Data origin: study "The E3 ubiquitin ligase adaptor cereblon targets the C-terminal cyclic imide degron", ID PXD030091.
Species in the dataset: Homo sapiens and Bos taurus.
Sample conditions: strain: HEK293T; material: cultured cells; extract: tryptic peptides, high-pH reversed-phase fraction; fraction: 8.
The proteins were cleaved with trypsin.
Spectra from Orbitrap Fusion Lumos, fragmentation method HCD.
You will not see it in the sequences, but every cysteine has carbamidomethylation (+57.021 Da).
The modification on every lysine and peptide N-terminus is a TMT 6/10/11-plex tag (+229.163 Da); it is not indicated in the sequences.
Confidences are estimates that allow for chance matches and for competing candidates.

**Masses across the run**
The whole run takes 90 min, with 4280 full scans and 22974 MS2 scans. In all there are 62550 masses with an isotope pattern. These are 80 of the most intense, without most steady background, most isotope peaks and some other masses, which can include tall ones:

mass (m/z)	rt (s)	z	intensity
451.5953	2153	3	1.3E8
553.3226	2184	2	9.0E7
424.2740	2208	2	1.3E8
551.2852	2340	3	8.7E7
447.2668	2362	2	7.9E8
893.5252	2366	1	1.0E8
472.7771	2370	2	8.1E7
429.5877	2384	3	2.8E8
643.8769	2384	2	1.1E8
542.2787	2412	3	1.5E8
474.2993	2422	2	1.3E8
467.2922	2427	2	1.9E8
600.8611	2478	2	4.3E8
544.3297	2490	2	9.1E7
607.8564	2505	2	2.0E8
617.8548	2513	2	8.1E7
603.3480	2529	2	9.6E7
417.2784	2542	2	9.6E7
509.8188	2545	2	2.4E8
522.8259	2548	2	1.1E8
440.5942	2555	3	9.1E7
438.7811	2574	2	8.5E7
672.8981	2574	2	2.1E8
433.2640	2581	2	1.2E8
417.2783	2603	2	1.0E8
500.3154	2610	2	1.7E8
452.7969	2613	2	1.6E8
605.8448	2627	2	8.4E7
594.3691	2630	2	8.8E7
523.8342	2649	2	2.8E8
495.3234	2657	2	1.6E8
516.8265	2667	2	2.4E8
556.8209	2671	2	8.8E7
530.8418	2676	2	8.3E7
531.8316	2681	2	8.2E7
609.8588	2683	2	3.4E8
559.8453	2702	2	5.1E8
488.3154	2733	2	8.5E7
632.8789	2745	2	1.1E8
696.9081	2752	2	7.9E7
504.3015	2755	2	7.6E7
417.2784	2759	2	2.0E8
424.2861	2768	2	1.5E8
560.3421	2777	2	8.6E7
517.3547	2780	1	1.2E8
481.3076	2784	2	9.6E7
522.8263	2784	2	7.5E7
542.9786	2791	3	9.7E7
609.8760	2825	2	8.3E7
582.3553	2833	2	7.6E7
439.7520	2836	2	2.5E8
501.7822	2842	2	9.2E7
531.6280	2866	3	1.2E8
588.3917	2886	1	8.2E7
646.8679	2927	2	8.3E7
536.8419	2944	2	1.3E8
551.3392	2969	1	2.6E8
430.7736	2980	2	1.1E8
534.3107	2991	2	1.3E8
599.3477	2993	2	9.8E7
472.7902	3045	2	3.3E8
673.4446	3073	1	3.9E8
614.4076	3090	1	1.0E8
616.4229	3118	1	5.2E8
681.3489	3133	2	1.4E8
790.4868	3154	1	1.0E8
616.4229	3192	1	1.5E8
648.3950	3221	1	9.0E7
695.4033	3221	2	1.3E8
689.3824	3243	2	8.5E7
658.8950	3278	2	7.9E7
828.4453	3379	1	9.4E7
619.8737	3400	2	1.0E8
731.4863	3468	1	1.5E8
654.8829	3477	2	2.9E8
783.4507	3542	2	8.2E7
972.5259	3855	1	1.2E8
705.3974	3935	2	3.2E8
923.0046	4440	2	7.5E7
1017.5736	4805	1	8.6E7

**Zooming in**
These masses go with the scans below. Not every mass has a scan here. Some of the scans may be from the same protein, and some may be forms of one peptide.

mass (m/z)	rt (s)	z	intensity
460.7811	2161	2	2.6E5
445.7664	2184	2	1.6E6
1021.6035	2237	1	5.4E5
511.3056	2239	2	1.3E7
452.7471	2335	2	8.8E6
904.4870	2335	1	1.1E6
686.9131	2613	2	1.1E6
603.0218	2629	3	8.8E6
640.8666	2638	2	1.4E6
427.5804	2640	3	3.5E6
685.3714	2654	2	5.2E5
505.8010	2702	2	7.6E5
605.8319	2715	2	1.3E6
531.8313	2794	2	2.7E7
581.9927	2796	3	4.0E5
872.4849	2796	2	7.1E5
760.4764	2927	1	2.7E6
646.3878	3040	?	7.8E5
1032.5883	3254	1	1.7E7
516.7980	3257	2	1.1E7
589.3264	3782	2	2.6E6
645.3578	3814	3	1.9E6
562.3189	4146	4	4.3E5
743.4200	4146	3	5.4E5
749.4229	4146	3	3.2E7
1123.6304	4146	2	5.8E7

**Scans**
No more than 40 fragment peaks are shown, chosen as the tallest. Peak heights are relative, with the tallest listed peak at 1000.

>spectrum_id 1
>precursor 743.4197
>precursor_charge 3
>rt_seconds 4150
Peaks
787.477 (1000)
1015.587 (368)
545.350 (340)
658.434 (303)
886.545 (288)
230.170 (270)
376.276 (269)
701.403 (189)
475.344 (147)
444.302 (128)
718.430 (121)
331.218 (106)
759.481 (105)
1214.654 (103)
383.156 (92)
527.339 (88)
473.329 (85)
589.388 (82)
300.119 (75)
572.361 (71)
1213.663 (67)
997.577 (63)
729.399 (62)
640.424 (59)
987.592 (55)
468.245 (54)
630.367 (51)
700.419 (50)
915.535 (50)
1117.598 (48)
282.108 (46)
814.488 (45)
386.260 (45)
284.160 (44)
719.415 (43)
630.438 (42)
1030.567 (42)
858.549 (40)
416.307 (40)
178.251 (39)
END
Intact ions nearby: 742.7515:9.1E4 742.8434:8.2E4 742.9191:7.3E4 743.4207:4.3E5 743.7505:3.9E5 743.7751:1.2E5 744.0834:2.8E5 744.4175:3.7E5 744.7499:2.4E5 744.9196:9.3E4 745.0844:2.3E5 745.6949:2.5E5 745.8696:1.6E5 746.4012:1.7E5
Top candidate: TITLEVEPSD[-18.0106]TIENVK
Certainty: uncertain, 40%
Could also be: TITLEVEPS[-18.0106]DTIENVK (outside chance, 25%); TITLEVEPSDT[-18.0106]IENVK (outside chance, 25%)
These differ only in where the modification sits.
Peaks accounted for (top candidate): 230.170 (tag ion); 282.108 (internal-PSD[-18.0106]); 331.218 (b1); 376.276 (y1); 383.156 (internal-PSD[-18.0106]T); 416.307 (a2); 444.302 (b2); 475.344 (y2); 527.339 (b3-H2O); 545.350 (b3); 572.361 (y3-NH3); 589.388 (y3); 630.438 (a4); 640.424 (b4-H2O); 658.434 (b4); 700.419 (y4-H2O); 701.403 (y4-NH3); 718.430 (y4); 759.481 (a5); 787.477 (b5); 814.488 (y5-NH3); 858.549 (a6); 886.545 (b6); 915.535 (y6-NH3); 987.592 (a7); 997.577 (b7-H2O); 1015.587 (b7); 1213.663 (y9)

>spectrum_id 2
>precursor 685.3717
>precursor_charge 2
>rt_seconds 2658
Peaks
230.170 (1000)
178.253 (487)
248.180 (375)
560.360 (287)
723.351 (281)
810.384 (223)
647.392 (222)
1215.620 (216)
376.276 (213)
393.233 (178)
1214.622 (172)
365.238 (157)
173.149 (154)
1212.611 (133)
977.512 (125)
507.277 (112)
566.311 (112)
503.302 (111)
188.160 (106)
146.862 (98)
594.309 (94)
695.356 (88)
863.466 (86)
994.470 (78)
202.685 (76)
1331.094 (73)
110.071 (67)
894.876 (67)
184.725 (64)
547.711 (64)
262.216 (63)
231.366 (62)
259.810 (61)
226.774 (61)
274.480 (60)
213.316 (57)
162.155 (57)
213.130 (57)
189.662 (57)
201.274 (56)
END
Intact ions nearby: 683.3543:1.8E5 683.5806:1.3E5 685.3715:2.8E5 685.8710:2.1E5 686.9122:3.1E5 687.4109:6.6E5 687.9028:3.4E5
Top candidate: YNSESPSK
Certainty: secure, 99%
Could also be: none found
Peaks accounted for: 230.170 (tag ion); 365.238 (a1); 376.276 (y1); 393.233 (b1); 507.277 (b2); 560.360 (y3); 566.311 (a3); 594.309 (b3); 647.392 (y4); 695.356 (a4); 723.351 (b4); 810.384 (b5); 863.466 (y6); 977.512 (y7); 994.470 (b7)

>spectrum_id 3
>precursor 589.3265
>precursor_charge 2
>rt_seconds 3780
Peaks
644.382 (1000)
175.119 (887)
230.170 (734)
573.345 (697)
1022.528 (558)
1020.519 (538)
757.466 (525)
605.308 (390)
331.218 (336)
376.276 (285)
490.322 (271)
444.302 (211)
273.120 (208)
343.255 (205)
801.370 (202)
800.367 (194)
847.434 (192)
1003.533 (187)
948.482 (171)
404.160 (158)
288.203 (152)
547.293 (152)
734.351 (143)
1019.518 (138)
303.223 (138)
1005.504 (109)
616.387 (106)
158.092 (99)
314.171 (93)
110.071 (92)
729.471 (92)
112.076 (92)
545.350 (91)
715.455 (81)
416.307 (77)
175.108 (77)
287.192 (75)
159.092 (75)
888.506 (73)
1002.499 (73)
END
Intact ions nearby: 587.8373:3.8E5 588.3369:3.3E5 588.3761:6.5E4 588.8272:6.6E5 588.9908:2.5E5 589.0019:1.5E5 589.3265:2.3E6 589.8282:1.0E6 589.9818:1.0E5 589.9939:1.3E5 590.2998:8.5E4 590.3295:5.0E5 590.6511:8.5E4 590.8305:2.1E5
Top candidate: TIEALMDR
Certainty: uncertain, 50%
Could also be: TLEALMDR (uncertain, 50%)
Leucine and isoleucine cannot be told apart here.
Peaks accounted for (top candidate): 158.092 (y1-NH3); 175.119 (y1); 230.170 (tag ion); 273.120 (y2-NH3); 303.223 (a1); 314.171 (internal-IEA); 331.218 (b1); 404.160 (y3-NH3); 416.307 (a2); 444.302 (b2); 545.350 (a3); 573.345 (b3); 605.308 (y5); 616.387 (a4); 644.382 (b4); 729.471 (a5); 734.351 (y6); 757.466 (b5); 847.434 (y7); 888.506 (b6); 1003.533 (b7)

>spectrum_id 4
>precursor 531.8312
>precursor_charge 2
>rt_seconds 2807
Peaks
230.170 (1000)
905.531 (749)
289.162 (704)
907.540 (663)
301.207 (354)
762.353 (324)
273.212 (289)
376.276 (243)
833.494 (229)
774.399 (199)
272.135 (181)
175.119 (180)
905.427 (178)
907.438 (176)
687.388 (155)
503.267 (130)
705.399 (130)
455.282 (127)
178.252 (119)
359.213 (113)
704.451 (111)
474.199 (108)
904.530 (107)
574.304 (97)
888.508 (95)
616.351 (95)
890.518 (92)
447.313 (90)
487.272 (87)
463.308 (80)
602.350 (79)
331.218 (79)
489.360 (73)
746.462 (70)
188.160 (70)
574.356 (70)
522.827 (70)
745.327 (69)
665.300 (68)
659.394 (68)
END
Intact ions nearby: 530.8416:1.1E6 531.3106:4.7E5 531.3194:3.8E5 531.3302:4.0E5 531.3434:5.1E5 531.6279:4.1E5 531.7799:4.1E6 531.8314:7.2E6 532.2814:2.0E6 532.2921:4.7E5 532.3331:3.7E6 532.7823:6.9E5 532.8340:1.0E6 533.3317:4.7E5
Top candidate: not identified

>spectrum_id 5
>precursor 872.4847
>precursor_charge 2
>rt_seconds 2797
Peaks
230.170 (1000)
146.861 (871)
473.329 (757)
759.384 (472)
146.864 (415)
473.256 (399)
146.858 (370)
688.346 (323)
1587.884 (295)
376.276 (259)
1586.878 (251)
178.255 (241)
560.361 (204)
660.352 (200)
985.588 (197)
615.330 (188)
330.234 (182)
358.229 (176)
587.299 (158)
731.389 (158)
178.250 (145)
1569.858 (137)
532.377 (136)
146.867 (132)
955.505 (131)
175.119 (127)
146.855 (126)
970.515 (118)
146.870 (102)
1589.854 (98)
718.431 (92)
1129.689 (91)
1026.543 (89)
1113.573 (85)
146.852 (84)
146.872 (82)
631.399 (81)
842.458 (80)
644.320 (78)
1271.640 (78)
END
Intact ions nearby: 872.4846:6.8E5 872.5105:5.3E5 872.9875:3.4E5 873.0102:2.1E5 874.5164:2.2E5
Top candidate: QDGGTAPVASASPK
Certainty: secure, 99%
Could also be: none found
Peaks accounted for: 230.170 (tag ion); 330.234 (a1); 358.229 (b1); 376.276 (y1); 473.256 (b2); 473.329 (y2); 560.361 (y3); 587.299 (b4); 631.399 (y4); 660.352 (a5); 688.346 (b5); 718.431 (y5); 731.389 (a6); 759.384 (b6); 955.505 (b8); 985.588 (y8); 1026.543 (b9); 1113.573 (b10); 1271.640 (b12)

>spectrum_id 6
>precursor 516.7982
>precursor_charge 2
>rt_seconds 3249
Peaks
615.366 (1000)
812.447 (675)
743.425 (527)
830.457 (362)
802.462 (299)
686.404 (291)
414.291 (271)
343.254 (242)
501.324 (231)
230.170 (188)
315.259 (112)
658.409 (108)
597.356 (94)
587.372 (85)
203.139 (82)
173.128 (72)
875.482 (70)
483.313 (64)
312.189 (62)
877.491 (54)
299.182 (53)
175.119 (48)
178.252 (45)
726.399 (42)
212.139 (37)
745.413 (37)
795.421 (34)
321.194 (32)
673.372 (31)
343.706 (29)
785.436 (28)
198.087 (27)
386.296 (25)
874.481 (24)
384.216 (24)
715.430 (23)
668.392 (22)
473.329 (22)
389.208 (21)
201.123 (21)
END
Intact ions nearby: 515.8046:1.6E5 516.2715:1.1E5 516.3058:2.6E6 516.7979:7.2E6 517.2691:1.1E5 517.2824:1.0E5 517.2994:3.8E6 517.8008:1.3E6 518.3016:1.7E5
Top candidate: IASNAGSIA
Certainty: probable, 95%
Could also be: none found
Peaks accounted for: 173.128 (internal-SI-CO); 201.123 (internal-SI); 203.139 (y2); 230.170 (tag ion); 315.259 (a1); 343.254 (b1); 386.296 (a2); 414.291 (b2); 473.329 (a3); 483.313 (b3-H2O); 501.324 (b3); 587.372 (a4); 597.356 (b4-H2O); 615.366 (b4); 658.409 (a5); 668.392 (b5-H2O); 686.404 (b5); 715.430 (a6); 726.399 (b6-NH3); 743.425 (b6); 802.462 (a7); 812.447 (b7-H2O); 830.457 (b7)

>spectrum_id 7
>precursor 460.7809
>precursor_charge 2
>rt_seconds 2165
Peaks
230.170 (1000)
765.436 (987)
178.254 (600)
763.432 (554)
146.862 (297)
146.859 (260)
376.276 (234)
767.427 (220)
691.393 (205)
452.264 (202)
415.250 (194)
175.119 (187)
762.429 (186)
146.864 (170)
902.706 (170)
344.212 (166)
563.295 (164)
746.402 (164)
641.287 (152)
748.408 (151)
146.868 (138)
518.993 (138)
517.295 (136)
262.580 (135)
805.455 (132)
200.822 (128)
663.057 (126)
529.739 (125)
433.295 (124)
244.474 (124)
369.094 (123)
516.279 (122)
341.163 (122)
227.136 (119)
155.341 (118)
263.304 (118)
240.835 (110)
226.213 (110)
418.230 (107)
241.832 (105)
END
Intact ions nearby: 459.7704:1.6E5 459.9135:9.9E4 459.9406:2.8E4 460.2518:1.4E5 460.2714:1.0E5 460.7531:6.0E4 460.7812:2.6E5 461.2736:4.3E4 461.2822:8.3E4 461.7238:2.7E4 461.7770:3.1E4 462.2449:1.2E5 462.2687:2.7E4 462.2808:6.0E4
Top candidate: no confident match

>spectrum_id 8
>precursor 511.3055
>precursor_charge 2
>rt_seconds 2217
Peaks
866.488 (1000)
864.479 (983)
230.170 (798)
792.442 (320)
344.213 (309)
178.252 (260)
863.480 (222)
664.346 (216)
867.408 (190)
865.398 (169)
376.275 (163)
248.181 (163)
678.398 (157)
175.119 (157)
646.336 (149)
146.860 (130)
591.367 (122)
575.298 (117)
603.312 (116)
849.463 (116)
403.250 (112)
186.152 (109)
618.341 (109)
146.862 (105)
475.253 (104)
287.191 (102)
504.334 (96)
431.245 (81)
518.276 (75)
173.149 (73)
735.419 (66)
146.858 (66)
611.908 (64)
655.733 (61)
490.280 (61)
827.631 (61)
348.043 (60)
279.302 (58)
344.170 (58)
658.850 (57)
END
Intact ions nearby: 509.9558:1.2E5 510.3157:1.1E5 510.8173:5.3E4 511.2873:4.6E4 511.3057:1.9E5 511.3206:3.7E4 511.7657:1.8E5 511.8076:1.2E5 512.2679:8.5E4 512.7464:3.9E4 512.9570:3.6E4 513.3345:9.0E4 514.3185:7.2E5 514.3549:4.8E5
Top candidate: GGSSGAK
Certainty: secure, 99%
Could also be: none found
Peaks accounted for: 230.170 (tag ion); 287.191 (b1); 344.213 (b2); 376.275 (y1); 403.250 (a3); 431.245 (b3); 490.280 (a4); 504.334 (y3); 518.276 (b4); 575.298 (b5); 591.367 (y4); 618.341 (a6); 646.336 (b6); 678.398 (y5); 735.419 (y6)

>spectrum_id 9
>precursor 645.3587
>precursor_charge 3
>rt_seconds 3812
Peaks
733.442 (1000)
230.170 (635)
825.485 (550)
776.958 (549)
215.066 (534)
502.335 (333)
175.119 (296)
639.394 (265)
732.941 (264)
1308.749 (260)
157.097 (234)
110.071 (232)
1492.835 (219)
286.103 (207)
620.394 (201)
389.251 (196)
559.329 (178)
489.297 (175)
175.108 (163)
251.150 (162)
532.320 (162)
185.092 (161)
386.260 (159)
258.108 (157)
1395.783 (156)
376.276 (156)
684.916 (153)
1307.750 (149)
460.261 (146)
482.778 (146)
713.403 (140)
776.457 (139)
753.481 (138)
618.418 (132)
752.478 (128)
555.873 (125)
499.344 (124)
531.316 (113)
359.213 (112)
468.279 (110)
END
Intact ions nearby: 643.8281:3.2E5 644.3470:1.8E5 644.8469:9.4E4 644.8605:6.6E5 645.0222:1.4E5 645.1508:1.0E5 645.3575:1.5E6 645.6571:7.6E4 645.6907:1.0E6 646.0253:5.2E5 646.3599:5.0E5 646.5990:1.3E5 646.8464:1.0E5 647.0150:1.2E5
Top candidate: unidentified

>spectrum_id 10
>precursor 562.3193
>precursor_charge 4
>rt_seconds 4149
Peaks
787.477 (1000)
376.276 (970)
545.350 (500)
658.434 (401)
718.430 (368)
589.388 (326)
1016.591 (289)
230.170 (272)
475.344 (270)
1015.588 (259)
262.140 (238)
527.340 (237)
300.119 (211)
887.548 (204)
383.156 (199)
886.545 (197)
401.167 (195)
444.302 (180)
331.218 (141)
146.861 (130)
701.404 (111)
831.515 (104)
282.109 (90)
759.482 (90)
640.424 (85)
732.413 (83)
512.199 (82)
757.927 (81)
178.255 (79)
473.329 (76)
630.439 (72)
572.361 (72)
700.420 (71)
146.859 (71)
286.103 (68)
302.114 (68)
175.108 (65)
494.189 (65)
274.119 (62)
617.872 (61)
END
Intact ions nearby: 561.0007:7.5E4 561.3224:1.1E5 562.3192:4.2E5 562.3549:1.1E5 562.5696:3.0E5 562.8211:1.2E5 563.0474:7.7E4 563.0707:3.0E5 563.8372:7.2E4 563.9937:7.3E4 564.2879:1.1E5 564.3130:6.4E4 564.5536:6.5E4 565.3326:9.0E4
Top candidate: TITLEVEPSDTIENVK
Certainty: secure, 99%
Could also be: none found
Peaks accounted for: 230.170 (tag ion); 282.109 (internal-PSD-H2O); 300.119 (internal-PSD); 331.218 (b1); 376.276 (y1); 401.167 (internal-PSDT); 444.302 (b2); 475.344 (y2); 527.340 (b3-H2O); 545.350 (b3); 572.361 (y3-NH3); 589.388 (y3); 630.439 (a4); 640.424 (b4-H2O); 658.434 (b4); 700.420 (y4-H2O); 701.404 (y4-NH3); 718.430 (y4); 759.482 (a5); 787.477 (b5); 831.515 (y5); 886.545 (b6); 887.548 (b6+i); 1015.588 (b7); 1016.591 (b7+i)

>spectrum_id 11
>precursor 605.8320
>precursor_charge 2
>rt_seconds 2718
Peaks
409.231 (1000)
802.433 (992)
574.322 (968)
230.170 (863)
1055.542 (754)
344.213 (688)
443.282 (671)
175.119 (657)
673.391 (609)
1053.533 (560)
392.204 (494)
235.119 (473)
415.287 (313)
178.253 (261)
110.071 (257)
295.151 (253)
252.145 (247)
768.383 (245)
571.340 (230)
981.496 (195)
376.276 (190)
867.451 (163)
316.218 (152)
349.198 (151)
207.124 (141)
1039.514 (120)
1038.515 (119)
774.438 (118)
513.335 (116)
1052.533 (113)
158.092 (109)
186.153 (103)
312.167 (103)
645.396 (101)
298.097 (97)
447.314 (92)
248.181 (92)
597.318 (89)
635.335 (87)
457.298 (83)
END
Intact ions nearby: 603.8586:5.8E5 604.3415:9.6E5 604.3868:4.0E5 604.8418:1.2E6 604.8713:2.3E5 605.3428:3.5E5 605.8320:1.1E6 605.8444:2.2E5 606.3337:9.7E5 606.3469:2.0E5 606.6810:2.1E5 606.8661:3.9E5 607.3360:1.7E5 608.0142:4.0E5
Top candidate: NVMVEPHR
Certainty: secure, 99%
Could also be: none found
Peaks accounted for: 110.071 (immonium H); 158.092 (y1-NH3); 175.119 (y1); 207.124 (internal-PH-CO); 230.170 (tag ion); 235.119 (internal-PH); 295.151 (y2-NH3); 316.218 (a1); 344.213 (b1); 392.204 (y3-NH3); 409.231 (y3); 415.287 (a2); 443.282 (b2); 574.322 (b3); 597.318 (prec-NH3(2+)); 645.396 (a4); 673.391 (b4); 768.383 (y6); 774.438 (a5); 802.433 (b5); 867.451 (y7)

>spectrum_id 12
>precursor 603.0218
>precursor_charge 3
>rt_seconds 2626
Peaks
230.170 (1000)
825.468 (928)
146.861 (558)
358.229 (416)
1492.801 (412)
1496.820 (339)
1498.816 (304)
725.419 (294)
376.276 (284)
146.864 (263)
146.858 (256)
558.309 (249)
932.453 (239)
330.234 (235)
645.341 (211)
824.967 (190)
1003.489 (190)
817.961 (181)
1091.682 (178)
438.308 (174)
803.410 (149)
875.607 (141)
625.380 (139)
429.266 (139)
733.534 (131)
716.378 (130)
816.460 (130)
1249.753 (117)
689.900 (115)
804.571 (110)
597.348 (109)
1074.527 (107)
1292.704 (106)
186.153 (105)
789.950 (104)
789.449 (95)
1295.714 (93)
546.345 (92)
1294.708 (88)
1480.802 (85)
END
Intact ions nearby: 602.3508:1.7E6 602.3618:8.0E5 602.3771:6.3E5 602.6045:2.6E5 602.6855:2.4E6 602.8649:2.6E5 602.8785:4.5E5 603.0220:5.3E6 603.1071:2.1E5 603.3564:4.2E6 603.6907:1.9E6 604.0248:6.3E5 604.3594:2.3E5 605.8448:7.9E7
Top candidate: QAESASEAAKK
Certainty: secure, 99%
Could also be: none found
Peaks accounted for: 230.170 (tag ion); 330.234 (a1); 358.229 (b1); 376.276 (y1); 429.266 (b2); 438.308 (y4(2+)); 546.345 (y6(2+)); 558.309 (b3); 597.348 (prec-NH3(3+)); 625.380 (y8(2+)); 645.341 (b4); 689.900 (y9(2+)); 716.378 (b5); 725.419 (y10(2+)); 733.534 (y2); 803.410 (b6); 804.571 (y3); 875.607 (y4); 932.453 (b7); 1003.489 (b8); 1074.527 (b9); 1091.682 (y6); 1249.753 (y8)

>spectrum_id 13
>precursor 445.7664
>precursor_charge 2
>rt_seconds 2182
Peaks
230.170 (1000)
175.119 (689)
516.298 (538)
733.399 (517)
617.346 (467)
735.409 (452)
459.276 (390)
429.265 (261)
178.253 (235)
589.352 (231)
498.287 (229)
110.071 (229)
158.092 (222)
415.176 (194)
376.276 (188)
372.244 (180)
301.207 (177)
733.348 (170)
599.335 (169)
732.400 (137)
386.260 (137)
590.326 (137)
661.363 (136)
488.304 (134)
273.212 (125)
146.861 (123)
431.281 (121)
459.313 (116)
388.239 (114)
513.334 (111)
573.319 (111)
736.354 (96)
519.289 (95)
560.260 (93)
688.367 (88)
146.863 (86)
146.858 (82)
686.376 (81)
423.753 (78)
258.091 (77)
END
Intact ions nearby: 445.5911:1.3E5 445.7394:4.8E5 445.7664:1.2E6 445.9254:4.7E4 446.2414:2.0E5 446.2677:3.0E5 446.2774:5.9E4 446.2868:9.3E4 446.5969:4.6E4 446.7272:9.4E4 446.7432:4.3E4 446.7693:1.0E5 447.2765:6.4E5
Top candidate: AAGSTVR
Certainty: probable, 90%
Could also be: none found
Peaks accounted for: 158.092 (y1-NH3); 175.119 (y1); 230.170 (tag ion); 273.212 (a1); 301.207 (b1); 372.244 (b2); 429.265 (b3); 488.304 (a4); 498.287 (b4-H2O); 516.298 (b4); 519.289 (y5); 589.352 (a5); 590.326 (y6); 599.335 (b5-H2O); 617.346 (b5)

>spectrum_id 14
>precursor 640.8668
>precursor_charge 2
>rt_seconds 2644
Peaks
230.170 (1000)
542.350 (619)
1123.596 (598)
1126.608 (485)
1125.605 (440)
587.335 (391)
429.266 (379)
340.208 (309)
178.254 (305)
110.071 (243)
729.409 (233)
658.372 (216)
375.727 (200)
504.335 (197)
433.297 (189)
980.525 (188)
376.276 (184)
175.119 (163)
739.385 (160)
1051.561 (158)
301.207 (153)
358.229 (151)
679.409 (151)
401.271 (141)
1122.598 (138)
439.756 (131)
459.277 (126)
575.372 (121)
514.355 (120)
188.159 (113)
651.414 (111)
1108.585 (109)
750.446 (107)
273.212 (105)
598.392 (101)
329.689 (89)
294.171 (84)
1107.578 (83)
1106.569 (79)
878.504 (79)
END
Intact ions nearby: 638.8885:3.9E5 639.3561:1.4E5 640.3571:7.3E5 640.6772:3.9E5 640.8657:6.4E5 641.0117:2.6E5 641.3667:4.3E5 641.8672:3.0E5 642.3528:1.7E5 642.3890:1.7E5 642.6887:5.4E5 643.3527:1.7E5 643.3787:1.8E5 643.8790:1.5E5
Top candidate: AGALHAQVER
Certainty: secure, 99%
Could also be: none found
Peaks accounted for: 110.071 (immonium H); 175.119 (y1); 230.170 (tag ion); 273.212 (a1); 301.207 (b1); 340.208 (b5(2+)); 358.229 (b2); 375.727 (b6(2+)); 401.271 (a3); 429.266 (b3); 439.756 (b7(2+)); 514.355 (a4); 542.350 (b4); 651.414 (a5); 679.409 (b5); 739.385 (y6); 750.446 (b6); 878.504 (b7); 980.525 (y9)

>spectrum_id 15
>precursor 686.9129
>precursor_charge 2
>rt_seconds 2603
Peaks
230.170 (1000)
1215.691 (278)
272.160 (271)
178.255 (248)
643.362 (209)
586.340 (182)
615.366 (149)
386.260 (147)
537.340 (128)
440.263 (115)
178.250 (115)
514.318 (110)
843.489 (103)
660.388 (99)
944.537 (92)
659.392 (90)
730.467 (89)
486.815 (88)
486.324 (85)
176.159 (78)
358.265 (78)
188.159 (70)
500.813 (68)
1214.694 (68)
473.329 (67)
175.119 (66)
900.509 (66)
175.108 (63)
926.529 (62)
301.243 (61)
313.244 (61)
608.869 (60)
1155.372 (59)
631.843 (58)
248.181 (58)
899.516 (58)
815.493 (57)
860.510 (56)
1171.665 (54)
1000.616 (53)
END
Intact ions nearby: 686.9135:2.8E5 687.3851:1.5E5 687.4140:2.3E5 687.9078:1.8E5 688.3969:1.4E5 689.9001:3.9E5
Top candidate: not identified

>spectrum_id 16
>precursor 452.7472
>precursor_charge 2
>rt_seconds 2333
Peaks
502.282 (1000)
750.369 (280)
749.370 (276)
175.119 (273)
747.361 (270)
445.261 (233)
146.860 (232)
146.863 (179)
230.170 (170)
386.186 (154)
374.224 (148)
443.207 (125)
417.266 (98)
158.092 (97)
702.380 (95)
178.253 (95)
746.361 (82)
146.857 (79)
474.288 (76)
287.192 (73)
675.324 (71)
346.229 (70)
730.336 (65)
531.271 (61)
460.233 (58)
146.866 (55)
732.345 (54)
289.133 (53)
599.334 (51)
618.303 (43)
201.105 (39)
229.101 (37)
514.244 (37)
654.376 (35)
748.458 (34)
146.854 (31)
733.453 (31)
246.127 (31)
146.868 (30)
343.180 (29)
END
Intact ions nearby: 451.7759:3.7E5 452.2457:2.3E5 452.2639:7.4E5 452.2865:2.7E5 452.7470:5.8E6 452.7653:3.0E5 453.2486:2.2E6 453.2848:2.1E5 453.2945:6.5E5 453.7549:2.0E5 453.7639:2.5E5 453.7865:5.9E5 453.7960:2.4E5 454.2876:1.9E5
Top candidate: GSAGPMR
Certainty: secure, 99%
Could also be: none found
Peaks accounted for: 158.092 (y1-NH3); 175.119 (y1); 201.105 (internal-PM-CO); 229.101 (internal-PM); 230.170 (tag ion); 287.192 (b1); 289.133 (y2-NH3); 346.229 (a2); 374.224 (b2); 386.186 (y3-NH3); 417.266 (a3); 443.207 (y4-NH3); 445.261 (b3); 460.233 (y4); 474.288 (a4); 502.282 (b4); 514.244 (y5-NH3); 531.271 (y5); 599.334 (b5); 618.303 (y6)

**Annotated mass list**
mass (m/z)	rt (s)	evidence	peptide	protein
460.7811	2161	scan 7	unknown	-
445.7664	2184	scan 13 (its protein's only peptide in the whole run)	AAGSTVR	SEC61B (rests on one peptide)
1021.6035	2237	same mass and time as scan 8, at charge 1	GGSSGAK	RPL23 (or a close relative)
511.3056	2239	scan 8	GGSSGAK	RPL23 (or a close relative)
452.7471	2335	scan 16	GSAGPMR	RBM39
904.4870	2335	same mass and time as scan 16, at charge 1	GSAGPMR	RBM39
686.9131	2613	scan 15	unknown	-
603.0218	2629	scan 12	QAESASEAAKK	BCAP31
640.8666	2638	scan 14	AGALHAQVER	MYBBP1A
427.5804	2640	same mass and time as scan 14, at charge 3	AGALHAQVER	MYBBP1A
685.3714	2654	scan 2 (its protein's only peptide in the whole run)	YNSESPSK	FETUB (rests on one peptide)
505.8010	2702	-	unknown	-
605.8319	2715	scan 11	NVMVEPHR	FBL
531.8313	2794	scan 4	unknown	-
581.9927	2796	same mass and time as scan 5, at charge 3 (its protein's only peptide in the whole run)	QDGGTAPVASASPK	RBM15 (rests on one peptide)
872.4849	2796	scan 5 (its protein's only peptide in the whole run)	QDGGTAPVASASPK	RBM15 (rests on one peptide)
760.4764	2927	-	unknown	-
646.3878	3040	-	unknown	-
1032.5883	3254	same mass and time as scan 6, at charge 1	IASNAGSIA	RPL23
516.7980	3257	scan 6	IASNAGSIA	RPL23
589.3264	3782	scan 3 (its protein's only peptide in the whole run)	TIEALMDR (I or L uncertain)	MRPS6 (rests on one peptide)
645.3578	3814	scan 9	unknown	-
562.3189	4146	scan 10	TITLEVEPSDTIENVK	RPS27A (or a close relative)
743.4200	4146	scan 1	TITLEVEPSD[-18.0106]TIENVK (site uncertain)	RPS27A (or a close relative)
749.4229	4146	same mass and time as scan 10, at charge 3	TITLEVEPSDTIENVK	RPS27A (or a close relative)
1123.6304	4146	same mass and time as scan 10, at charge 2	TITLEVEPSDTIENVK	RPS27A (or a close relative)

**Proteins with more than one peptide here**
- Scans 6 and 8: 2 peptides of Large ribosomal subunit protein uL14 (RPL23, P62829). These scans cover residues 7-13 and 132-140 of its 140 residues. 1 of the peptides could also come from a close relative.